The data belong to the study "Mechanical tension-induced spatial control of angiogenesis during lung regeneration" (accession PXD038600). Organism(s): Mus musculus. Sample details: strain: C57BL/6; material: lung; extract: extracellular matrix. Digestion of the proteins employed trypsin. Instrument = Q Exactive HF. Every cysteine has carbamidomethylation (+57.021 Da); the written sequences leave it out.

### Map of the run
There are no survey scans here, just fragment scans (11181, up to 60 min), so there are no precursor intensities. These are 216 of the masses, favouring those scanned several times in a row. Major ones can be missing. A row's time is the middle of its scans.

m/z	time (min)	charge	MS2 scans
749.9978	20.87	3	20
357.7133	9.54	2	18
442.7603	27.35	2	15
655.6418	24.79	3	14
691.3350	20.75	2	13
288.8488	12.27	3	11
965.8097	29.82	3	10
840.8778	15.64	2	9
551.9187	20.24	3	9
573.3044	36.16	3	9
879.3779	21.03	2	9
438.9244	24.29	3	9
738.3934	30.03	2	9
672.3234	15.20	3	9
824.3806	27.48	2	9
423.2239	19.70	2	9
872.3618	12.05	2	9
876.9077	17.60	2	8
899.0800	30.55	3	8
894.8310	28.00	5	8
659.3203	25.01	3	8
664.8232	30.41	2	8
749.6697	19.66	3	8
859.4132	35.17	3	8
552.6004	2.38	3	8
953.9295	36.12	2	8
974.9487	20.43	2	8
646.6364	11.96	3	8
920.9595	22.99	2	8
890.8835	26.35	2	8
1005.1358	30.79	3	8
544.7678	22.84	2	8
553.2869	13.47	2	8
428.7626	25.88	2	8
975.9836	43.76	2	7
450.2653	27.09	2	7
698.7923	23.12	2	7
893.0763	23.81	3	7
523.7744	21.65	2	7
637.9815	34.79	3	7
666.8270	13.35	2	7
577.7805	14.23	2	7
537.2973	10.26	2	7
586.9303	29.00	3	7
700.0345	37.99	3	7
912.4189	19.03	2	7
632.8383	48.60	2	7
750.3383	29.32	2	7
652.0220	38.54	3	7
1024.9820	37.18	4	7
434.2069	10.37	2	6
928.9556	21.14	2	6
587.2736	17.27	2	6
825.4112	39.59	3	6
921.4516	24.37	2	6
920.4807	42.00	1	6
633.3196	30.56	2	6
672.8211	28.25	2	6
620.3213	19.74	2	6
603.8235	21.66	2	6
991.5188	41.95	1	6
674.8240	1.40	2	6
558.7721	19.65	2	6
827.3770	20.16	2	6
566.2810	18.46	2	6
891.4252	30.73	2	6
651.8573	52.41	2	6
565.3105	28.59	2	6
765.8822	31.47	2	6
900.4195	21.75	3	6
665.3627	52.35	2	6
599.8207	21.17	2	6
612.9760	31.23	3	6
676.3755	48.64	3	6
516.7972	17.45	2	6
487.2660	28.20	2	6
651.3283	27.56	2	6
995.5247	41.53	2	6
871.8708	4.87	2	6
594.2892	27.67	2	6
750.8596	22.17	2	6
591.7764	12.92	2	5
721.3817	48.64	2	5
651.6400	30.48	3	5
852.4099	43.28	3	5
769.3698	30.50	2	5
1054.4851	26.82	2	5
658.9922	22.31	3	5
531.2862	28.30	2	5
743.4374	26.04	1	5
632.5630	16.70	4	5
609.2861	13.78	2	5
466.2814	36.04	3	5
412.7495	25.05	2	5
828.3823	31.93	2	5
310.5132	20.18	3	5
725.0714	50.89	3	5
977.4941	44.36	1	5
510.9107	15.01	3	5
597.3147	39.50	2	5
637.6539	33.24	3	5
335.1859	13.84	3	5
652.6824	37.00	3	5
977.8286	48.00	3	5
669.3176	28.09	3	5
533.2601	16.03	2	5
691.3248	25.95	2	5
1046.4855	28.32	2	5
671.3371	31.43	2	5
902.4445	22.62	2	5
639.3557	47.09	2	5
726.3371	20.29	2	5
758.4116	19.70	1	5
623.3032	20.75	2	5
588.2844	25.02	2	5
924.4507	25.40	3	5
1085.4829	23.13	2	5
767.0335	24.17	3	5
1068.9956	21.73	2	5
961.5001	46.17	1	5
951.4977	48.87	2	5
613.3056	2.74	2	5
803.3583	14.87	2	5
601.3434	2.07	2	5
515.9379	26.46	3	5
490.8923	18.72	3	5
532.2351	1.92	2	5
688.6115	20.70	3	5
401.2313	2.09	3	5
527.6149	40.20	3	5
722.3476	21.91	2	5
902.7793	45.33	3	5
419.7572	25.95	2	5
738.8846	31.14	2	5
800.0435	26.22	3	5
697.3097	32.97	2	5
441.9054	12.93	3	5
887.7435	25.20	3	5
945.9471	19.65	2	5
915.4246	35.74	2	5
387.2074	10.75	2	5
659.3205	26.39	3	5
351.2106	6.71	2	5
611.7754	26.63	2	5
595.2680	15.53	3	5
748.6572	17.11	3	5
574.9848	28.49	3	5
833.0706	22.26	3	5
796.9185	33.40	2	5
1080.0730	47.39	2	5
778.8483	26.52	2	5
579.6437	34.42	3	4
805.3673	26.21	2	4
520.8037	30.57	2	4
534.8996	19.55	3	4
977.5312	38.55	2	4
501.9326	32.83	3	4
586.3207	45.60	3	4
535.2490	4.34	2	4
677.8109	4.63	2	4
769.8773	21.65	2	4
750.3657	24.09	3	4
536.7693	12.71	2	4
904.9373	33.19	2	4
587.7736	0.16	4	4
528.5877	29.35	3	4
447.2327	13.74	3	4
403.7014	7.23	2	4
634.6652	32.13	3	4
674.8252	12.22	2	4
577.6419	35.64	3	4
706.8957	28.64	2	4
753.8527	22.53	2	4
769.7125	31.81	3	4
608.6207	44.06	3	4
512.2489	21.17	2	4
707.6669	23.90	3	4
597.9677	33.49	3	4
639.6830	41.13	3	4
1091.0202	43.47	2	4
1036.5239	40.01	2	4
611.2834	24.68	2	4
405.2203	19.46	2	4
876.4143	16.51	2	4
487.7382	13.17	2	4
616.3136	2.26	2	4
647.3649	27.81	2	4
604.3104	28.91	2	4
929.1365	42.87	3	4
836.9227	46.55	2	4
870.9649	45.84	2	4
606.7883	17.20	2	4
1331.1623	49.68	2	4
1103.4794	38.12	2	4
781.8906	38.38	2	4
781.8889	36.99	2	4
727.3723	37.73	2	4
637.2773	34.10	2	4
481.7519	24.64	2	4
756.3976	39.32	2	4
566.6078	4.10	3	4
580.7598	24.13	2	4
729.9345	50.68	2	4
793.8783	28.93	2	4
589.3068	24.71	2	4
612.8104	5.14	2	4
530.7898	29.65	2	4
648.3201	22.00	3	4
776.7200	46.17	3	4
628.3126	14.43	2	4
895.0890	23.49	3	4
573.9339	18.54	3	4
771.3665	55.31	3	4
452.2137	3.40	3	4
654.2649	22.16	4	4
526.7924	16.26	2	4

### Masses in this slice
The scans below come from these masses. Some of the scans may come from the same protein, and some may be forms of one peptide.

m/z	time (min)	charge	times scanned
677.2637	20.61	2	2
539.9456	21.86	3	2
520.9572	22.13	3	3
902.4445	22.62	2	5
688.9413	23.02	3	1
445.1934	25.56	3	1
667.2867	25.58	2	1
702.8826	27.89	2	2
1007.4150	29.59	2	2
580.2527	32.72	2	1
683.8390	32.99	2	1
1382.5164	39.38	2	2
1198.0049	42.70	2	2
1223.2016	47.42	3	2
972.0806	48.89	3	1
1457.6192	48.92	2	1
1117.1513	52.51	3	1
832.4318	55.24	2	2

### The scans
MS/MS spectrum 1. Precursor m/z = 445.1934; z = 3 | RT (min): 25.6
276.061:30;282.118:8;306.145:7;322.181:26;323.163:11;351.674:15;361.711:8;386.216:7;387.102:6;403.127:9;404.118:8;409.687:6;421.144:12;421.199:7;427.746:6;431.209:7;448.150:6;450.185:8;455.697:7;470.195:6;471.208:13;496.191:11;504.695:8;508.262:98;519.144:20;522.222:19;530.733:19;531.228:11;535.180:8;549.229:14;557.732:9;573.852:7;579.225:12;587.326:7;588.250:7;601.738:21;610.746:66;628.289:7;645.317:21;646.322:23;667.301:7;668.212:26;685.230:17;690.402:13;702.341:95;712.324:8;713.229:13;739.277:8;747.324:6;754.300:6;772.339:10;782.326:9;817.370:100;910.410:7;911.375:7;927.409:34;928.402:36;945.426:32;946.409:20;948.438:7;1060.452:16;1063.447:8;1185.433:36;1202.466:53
Possible identities: {"ICDQDGHWFR": "99%"}
Fragment assignments: 322.181 -> y2+; 508.262 -> y3+; 645.317 -> y4+; 323.163 -> y4++; 702.341 -> y5+; 351.674 -> y5++; 817.370 -> y6+; 945.426 -> y7+; 1060.452 -> y8+; 530.733 -> y8++; 610.746 -> y9++; 628.289 -> y4-NH3+; 927.409 -> y7-H2O+; 928.402 -> y7-NH3+; 522.222 -> y8-NH3++; 1202.466 -> y9-H2O+; 601.738 -> y9-H2O++; 276.061 -> int CD; 404.118 -> int CDQ; 471.208 -> int HWF; 496.191 -> int DGHW; 519.144 -> int CDQD

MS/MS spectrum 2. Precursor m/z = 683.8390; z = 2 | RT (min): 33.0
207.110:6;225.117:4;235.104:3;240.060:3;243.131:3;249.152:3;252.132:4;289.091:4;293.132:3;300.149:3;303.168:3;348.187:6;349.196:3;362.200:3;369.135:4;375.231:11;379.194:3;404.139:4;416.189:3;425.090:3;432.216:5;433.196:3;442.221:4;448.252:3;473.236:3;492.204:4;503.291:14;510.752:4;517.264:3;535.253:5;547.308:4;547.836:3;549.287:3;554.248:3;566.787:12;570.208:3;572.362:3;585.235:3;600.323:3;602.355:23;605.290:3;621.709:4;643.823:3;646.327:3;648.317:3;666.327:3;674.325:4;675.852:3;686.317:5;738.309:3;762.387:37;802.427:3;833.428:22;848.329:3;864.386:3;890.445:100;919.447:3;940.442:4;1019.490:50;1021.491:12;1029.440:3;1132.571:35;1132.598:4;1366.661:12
Possible identities: {"AYLEGACVQSLR": "99%"}
Fragment assignments: 375.231 -> y3+; 503.291 -> y4+; 602.355 -> y5+; 762.387 -> y6+; 833.428 -> y7+; 890.445 -> y8+; 1019.490 -> y9+; 1132.571 -> y10+; 566.787 -> y10++; 648.317 -> y11++; 235.104 -> b2+; 348.187 -> b3+; 605.290 -> b6+; 864.386 -> b8+; 207.110 -> a2+; 1366.661 -> p+; 243.131 -> int LE

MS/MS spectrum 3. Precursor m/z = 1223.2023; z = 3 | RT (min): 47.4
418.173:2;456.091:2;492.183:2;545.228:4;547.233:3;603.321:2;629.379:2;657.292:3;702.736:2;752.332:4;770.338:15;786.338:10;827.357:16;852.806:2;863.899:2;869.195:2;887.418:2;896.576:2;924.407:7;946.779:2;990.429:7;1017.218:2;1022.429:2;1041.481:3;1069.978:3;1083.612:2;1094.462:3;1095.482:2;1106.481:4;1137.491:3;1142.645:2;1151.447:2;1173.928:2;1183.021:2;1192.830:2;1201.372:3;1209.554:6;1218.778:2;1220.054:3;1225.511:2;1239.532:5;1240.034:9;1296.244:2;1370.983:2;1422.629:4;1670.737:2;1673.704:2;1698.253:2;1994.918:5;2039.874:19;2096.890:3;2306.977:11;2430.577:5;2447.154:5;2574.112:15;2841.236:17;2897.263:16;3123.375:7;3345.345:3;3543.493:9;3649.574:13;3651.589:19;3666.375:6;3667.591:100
Possible identities: {"GSQGSQGPAGPP[+15.9949]GPP[+15.9949]GPP[+15.9949]GPP[+15.9949]GVSGGGYDFGFEGDFYR": "30%", "something else": "70%"}
Fragment assignments: 657.292 -> y5+; 786.338 -> y6+; 990.429 -> y8+; 1137.491 -> y9+; 1673.704 -> y15+; 2039.874 -> y19+; 2096.890 -> y20+; 2306.977 -> y22+; 2574.112 -> y25+; 2841.236 -> y28+; 3123.375 -> y32+; 1698.253 -> y35++; 545.228 -> b6+; 770.338 -> b9+; 827.357 -> b10+; 924.407 -> b11+; 1994.918 -> b23+; 752.332 -> b9-H2O+; 3667.591 -> p+

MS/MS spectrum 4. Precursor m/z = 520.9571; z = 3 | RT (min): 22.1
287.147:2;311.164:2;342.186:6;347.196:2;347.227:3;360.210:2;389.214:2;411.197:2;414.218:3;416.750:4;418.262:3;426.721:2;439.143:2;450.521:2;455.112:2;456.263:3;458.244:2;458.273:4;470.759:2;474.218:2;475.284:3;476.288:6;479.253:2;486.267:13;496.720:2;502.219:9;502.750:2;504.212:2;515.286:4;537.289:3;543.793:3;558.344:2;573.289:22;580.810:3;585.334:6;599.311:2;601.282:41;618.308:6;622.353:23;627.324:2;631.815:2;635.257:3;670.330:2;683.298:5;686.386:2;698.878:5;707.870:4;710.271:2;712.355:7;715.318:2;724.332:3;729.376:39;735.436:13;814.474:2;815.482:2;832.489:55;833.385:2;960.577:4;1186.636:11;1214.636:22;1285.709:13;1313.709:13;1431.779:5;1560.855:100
Possible identities: {"RGQCVKPLFGAVTK": "99%"}
Fragment assignments: 347.227 -> y3+; 418.262 -> y4+; 475.284 -> y5+; 622.353 -> y6+; 735.436 -> y7+; 832.489 -> y8+; 416.750 -> y8++; 960.577 -> y9+; 342.186 -> b3+; 502.219 -> b4+; 601.282 -> b5+; 729.376 -> b6+; 543.793 -> b9++; 1214.636 -> b11+; 1313.709 -> b12+; 707.870 -> b13++; 814.474 -> y8-H2O+; 712.355 -> b6-NH3+; 599.311 -> b11-NH3++; 698.878 -> b13-H2O++; 474.218 -> a4+; 573.289 -> a5+; 1186.636 -> a11+; 1285.709 -> a12+; 515.286 -> p-NH3+++; 1560.855 -> p+; 389.214 -> int LFGA; 486.267 -> int PLFGA; 585.334 -> int PLFGAV

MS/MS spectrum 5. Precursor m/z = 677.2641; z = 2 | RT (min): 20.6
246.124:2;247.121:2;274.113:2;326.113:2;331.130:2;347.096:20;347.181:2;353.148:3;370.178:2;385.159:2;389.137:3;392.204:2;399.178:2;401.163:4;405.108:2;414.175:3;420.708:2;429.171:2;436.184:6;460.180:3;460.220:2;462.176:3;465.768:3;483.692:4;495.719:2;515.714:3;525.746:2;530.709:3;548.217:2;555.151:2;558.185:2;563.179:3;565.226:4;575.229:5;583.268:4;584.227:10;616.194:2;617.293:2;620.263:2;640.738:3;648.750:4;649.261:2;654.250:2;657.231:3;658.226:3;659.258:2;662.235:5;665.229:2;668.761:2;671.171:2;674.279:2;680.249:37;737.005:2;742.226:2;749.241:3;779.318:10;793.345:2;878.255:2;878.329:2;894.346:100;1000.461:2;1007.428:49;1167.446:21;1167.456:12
Possible identities: {"GECIDVDECEK": "99%"}
Fragment assignments: 436.184 -> y3+; 565.226 -> y4+; 680.249 -> y5+; 779.318 -> y6+; 894.346 -> y7+; 1007.428 -> y8+; 1167.456 -> y9+; 584.227 -> y9++; 648.750 -> y10++; 347.096 -> b3+; 460.180 -> b4+; 674.279 -> b6+; 662.235 -> y5-H2O+; 575.229 -> y9-H2O++; 668.761 -> p-NH3++

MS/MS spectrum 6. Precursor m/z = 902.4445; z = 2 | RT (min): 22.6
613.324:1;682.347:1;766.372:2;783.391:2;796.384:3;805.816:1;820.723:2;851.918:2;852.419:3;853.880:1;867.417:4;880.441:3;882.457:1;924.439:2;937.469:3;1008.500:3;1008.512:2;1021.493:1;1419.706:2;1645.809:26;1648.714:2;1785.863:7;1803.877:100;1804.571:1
Possible identities: {"TGP[+15.9949]P[+15.9949]GPSGIAGPP[+15.9949]GPP[+15.9949]GAAGK": "30%", "TGPP[+15.9949]GP[+15.9949]SGIAGPP[+15.9949]GPP[+15.9949]GAAGK": "5%", "something else": "65%"}
The fragments leave the site open.
Fragment assignments (first sequence): 613.324 -> y7+; 783.391 -> y9+; 880.441 -> y10+; 937.469 -> y11+; 1008.512 -> y12+; 1419.706 -> y17+; 1645.809 -> y19+; 851.918 -> y20++; 796.384 -> b9+; 867.417 -> b10+; 924.439 -> b11+; 1021.493 -> b12+; 766.372 -> y9-NH3+; 1803.877 -> p+; 852.419 -> y20++ iso1

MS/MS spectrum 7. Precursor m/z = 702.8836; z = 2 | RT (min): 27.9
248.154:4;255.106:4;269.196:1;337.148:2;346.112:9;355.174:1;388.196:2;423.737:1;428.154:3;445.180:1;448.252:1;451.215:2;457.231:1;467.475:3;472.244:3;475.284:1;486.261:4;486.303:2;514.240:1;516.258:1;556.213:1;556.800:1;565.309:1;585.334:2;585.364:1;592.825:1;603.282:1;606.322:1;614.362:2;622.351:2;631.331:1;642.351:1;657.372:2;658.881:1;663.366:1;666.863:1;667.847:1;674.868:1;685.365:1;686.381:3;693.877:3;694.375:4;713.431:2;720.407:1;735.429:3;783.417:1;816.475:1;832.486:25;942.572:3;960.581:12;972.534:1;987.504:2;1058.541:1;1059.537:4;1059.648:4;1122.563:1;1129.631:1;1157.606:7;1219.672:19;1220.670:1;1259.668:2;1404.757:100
Against scan 4, the neutral mass is about 156.10 Da lighter. The peaks in common include that scan's y5+, y6+, y7+, y8+ and y9+. Moved by the same mass: scan 4's b5+ to 445.180 (b4+ here), b11+ to 1058.541 (b10+ here), b12+ to 1157.606 (b11+ here).
Possible identities: {"GQCVKPLFGAVTK": "99%"}
Fragment assignments: 248.154 -> y2+; 475.284 -> y5+; 622.351 -> y6+; 735.429 -> y7+; 832.486 -> y8+; 960.581 -> y9+; 1059.648 -> y10+; 1219.672 -> y11+; 346.112 -> b3+; 445.180 -> b4+; 783.417 -> b7+; 987.504 -> b9+; 1058.541 -> b10+; 1157.606 -> b11+; 942.572 -> y9-H2O+; 428.154 -> b4-NH3+; 457.231 -> b8-NH3++; 693.877 -> p-H2O++; 694.375 -> p-NH3++; 1404.757 -> p+; 388.196 -> int CVK; 486.303 -> int KPLF; 516.258 -> int QCVK; 585.334 -> int PLFGAV; 1220.670 -> y11+ iso1

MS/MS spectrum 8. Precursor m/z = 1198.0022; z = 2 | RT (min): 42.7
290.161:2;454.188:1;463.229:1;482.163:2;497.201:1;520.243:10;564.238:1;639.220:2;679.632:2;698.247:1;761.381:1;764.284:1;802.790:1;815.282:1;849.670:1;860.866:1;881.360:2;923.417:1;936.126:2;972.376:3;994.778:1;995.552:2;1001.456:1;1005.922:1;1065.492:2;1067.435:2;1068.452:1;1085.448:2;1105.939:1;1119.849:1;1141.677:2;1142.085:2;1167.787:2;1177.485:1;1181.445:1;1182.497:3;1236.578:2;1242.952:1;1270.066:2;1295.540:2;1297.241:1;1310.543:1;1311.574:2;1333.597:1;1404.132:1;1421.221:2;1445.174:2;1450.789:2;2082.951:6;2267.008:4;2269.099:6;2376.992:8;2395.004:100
Possible identities: {"EGYCFSEVLQNM[+15.9949]CQIGSSNR": "90%"}
Fragment assignments: 463.229 -> y4+; 520.243 -> y5+; 761.381 -> y7+; 1068.452 -> y9+; 1182.497 -> y10+; 1310.543 -> y11+; 972.376 -> b8+; 1085.448 -> b9+; 639.220 -> b5-H2O+; 1067.435 -> b9-H2O+; 2395.004 -> p+

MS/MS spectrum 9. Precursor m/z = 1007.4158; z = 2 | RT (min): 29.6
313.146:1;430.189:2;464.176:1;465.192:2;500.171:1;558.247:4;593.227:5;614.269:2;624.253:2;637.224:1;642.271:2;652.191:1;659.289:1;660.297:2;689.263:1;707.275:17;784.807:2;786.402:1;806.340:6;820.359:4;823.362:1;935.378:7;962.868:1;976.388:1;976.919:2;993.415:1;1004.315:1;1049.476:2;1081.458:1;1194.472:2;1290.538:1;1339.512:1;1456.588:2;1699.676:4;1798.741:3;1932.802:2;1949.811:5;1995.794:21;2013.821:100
Possible identities: {"TNVDQTM[+15.9949]CLDINECER": "99%"}
Fragment assignments: 593.227 -> y4+; 707.275 -> y5+; 820.359 -> y6+; 935.378 -> y7+; 1456.588 -> y11+; 1699.676 -> y13+; 1798.741 -> y14+; 430.189 -> b4+; 558.247 -> b5+; 659.289 -> b6+; 806.340 -> b7+; 1194.472 -> b10+; 689.263 -> y5-H2O+; 642.271 -> b6-NH3+; 1290.538 -> b11-NH3+; 2013.821 -> p+

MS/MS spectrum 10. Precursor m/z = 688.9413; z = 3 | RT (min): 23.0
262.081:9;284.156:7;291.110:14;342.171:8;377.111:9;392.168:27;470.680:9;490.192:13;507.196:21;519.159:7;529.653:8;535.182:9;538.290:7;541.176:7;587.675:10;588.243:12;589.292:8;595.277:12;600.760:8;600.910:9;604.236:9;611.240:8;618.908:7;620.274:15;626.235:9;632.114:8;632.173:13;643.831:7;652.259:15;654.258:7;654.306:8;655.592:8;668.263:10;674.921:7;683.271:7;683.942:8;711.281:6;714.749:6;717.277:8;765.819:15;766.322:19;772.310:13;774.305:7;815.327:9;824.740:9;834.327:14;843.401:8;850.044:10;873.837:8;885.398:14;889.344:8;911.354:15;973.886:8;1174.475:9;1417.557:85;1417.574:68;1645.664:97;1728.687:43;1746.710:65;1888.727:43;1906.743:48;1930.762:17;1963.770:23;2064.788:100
Possible identities: {"TGCTDINECEIGAHN[+0.9840]CGR": "99%"}
Fragment assignments: 392.168 -> y3+; 507.196 -> y4+; 772.310 -> y7+; 885.398 -> y8+; 1174.475 -> y10+; 652.259 -> y11++; 1417.557 -> y12+; 765.819 -> y13++; 1645.664 -> y14+; 1746.710 -> y15+; 1906.743 -> y16+; 1963.770 -> y17+; 535.182 -> b5+; 1728.687 -> y15-H2O+; 1888.727 -> y16-H2O+; 973.886 -> y17-NH3++; 291.110 -> a3+; 683.271 -> p-NH3+++; 377.111 -> int CTD; 490.192 -> int CTDI; 766.322 -> y13++ iso1

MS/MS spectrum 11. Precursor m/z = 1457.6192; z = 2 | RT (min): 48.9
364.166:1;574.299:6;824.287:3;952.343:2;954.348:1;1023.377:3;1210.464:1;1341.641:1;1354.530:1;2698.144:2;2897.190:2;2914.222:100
Possible identities: {"SECCSSLGAAWGSPCTICQLDPICGK": "60%", "something else": "40%"}
Fragment assignments: 364.166 -> y3+; 574.299 -> y5+; 2698.144 -> y24+; 824.287 -> b7+; 952.343 -> b9+; 1023.377 -> b10+; 2914.222 -> p+

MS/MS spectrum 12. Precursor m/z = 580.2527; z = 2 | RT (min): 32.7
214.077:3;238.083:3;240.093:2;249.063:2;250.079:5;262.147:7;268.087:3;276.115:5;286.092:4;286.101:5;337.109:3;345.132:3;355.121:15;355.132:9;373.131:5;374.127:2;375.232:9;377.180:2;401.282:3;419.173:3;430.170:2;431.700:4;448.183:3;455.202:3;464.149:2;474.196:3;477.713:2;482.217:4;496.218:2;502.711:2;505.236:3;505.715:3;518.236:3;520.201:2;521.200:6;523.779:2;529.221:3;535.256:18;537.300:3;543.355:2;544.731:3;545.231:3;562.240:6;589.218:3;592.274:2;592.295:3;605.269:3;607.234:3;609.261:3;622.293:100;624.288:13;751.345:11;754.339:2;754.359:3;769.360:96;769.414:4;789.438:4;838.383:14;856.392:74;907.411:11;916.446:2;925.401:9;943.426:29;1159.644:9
Possible identities: no peptide assigned

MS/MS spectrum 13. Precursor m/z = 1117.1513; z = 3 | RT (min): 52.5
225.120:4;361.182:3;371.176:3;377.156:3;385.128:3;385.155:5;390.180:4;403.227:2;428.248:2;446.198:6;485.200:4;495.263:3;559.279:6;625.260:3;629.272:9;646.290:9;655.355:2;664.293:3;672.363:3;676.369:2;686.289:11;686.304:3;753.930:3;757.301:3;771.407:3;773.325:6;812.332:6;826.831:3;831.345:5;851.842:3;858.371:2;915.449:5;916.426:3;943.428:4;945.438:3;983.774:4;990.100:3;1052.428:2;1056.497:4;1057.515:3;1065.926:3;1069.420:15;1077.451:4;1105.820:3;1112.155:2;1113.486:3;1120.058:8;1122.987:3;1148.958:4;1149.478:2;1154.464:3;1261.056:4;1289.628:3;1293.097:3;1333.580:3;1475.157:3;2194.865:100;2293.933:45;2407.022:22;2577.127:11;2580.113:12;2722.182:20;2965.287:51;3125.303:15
Possible identities: {"[-17.0265]-QICPFGSGIIVGPDDSAVDMDECKEPDVCR": "90%"}
Fragment assignments: 646.290 -> y5+; 826.831 -> y13++; 1069.420 -> y18++; 2194.865 -> y19+; 2293.933 -> y20+; 2407.022 -> y21+; 2577.127 -> y23+; 2965.287 -> y27+; 3125.303 -> y28+; 225.120 -> b2+; 385.155 -> b3+; 629.272 -> b5+; 686.304 -> b6+; 773.325 -> b7+; 943.428 -> b9+; 1056.497 -> b10+; 812.332 -> b8-H2O+; 371.176 -> int ICP; 446.198 -> int PFGSG

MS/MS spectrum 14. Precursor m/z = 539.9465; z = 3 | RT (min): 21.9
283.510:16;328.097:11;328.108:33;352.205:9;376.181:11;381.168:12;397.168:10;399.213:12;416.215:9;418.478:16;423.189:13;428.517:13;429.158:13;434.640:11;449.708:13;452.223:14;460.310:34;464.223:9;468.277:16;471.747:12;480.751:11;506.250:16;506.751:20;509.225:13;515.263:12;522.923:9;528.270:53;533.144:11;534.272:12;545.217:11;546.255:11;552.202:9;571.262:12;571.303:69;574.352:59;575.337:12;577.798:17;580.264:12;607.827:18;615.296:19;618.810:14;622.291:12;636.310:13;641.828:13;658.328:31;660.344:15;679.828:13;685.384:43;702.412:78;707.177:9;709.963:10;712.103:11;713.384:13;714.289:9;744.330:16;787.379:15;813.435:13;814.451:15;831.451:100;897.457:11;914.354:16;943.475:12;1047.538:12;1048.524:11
Possible identities: {"AKEIESEEQNLVTK": "99%"}
Fragment assignments: 460.310 -> y4+; 574.352 -> y5+; 702.412 -> y6+; 831.451 -> y7+; 480.751 -> y8++; 571.303 -> b5+; 787.379 -> b7+; 636.310 -> b11++; 685.384 -> y6-NH3+; 813.435 -> y7-H2O+; 943.475 -> y8-NH3+; 471.747 -> y8-H2O++; 515.263 -> y9-H2O++; 449.708 -> b8-H2O++; 534.272 -> p-NH3+++

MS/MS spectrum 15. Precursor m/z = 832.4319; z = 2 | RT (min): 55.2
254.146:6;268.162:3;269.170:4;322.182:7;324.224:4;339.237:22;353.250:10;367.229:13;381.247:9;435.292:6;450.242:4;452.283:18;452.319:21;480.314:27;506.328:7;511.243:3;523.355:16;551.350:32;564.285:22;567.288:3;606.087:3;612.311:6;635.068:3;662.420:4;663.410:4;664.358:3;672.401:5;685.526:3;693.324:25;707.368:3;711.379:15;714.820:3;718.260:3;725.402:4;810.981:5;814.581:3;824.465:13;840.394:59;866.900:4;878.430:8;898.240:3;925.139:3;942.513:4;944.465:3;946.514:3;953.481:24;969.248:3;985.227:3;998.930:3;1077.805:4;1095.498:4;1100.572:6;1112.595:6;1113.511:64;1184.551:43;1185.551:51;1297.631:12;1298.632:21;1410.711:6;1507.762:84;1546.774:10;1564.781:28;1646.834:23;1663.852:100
Possible identities: {"VGPLLACLFENQFR": "99%"}
Fragment assignments: 322.182 -> y2+; 450.242 -> y3+; 564.285 -> y4+; 693.324 -> y5+; 840.394 -> y6+; 953.481 -> y7+; 1113.511 -> y8+; 1184.551 -> y9+; 1297.631 -> y10+; 1410.711 -> y11+; 1507.762 -> y12+; 1564.781 -> y13+; 254.146 -> b3+; 367.229 -> b4+; 480.314 -> b5+; 551.350 -> b6+; 711.379 -> b7+; 824.465 -> b8+; 1100.572 -> b10+; 1095.498 -> y8-H2O+; 1546.774 -> y13-H2O+; 339.237 -> a4+; 452.319 -> a5+; 523.355 -> a6+; 1663.852 -> p+; 268.162 -> int GPL; 324.224 -> int PLL; 381.247 -> int GPLL; 1185.551 -> y9+ iso1

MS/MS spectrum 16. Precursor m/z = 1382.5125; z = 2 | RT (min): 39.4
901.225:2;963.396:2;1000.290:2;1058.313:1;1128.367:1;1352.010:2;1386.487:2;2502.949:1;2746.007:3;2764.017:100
Possible identities: {"M[+15.9949]DACCCSVGAAWGTEECEECPLR": "60%", "something else": "40%"}
Fragment assignments: 963.396 -> y7+; 901.225 -> b7+; 1000.290 -> b8+; 1128.367 -> b10+; 2764.017 -> p+

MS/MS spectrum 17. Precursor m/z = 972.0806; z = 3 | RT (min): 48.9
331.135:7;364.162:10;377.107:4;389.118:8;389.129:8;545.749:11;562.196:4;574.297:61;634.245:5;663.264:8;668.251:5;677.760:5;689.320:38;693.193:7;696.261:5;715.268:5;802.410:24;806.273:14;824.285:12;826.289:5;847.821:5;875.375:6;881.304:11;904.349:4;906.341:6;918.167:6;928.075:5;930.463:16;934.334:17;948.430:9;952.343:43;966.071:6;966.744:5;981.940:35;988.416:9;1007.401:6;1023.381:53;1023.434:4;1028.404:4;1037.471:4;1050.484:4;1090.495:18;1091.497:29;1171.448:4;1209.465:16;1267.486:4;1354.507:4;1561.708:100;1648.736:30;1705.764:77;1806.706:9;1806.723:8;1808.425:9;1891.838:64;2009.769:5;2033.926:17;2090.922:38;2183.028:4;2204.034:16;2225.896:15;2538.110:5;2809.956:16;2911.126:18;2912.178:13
Possible identities: {"SECCSSLGAAWGSPCTICQLDPICGK": "99%"}
Fragment assignments: 364.162 -> y3+; 574.297 -> y5+; 689.320 -> y6+; 802.410 -> y7+; 930.463 -> y8+; 1090.495 -> y9+; 545.749 -> y9++; 1561.708 -> y13+; 1648.736 -> y14+; 1705.764 -> y15+; 1891.838 -> y16+; 981.940 -> y17++; 2033.926 -> y18+; 2090.922 -> y19+; 2204.034 -> y20+; 2538.110 -> y23+; 377.107 -> b3+; 824.285 -> b7+; 881.304 -> b8+; 952.343 -> b9+; 1023.381 -> b10+; 1209.465 -> b11+; 2225.896 -> b20+; 693.193 -> b6-H2O+; 806.273 -> b7-H2O+; 934.334 -> b9-H2O+; 1806.723 -> b17-H2O+; 966.071 -> p-H2O+++; 331.135 -> int WGS

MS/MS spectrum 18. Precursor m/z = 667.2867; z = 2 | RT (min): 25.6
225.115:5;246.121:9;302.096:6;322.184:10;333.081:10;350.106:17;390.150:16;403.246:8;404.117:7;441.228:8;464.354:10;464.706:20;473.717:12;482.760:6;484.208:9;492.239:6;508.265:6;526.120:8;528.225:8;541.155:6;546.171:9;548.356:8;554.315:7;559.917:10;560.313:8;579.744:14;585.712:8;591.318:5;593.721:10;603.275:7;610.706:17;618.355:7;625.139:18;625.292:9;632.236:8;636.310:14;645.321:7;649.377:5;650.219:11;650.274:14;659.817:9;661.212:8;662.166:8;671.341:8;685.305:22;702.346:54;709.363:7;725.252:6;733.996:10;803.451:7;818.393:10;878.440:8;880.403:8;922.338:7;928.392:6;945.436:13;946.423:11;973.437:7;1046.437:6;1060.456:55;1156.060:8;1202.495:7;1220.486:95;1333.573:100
Same neutral mass as scan 1, in a different charge state and at about the same time. Shared peaks include that scan's y2+, y3+, y4+, y5+, y7+ and y8+.
Possible identities: {"ICDQDGHWFR": "99%"}
Fragment assignments: 322.184 -> y2+; 508.265 -> y3+; 645.321 -> y4+; 702.346 -> y5+; 945.436 -> y7+; 1060.456 -> y8+; 1220.486 -> y9+; 632.236 -> b5+; 928.392 -> y7-NH3+; 464.706 -> y7-NH3++; 1202.495 -> y9-H2O+; 1333.573 -> p+

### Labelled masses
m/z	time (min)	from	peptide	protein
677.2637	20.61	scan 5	GECIDVDECEK	Fbn1
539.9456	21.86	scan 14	AKEIESEEQNLVTK	Lbr
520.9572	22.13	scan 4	RGQCVKPLFGAVTK	Fbn1
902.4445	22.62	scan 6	TGP[+15.9949]P[+15.9949]GPSGIAGPP[+15.9949]GPP[+15.9949]GAAGK (only a guess)	Col1a2, if the peptide is right
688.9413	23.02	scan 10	TGCTDINECEIGAHN[+0.9840]CGR	Fbn1
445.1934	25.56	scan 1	ICDQDGHWFR	Calcrl
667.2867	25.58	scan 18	ICDQDGHWFR	Calcrl
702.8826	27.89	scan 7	GQCVKPLFGAVTK	Fbn1
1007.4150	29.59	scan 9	TNVDQTM[+15.9949]CLDINECER	Fbn1
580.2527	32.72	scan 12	unlabelled	-
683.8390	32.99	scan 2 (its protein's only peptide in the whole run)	AYLEGACVQSLR	H2-Q8 (rests on one peptide)
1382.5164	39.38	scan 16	M[+15.9949]DACCCSVGAAWGTEECEECPLR (uncertain)	Fbn1, if the peptide is right
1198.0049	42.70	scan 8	EGYCFSEVLQNM[+15.9949]CQIGSSNR	Fbn1
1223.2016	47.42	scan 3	GSQGSQGPAGPP[+15.9949]GPP[+15.9949]GPP[+15.9949]GPP[+15.9949]GVSGGGYDFGFEGDFYR (only a guess)	Col1a2, if the peptide is right
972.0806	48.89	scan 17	SECCSSLGAAWGSPCTICQLDPICGK	Fbn1
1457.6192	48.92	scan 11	SECCSSLGAAWGSPCTICQLDPICGK (uncertain)	Fbn1, if the peptide is right
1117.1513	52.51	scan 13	[-17.0265]-QICPFGSGIIVGPDDSAVDMDECKEPDVCR	Fbn1
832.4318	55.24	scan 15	VGPLLACLFENQFR	Epx

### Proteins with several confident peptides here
- Scans 4, 5, 7, 8, 9, 10, 13 and 17: 8 peptides of Fibrillin-1 (Fbn1, Q61554). These scans cover residues 488-498, 669-682, 875-900, 1320-1337, 1884-1899, 2111-2140 and 2338-2357 of its 2873 residues. Scans 11 and 16 may belong here too.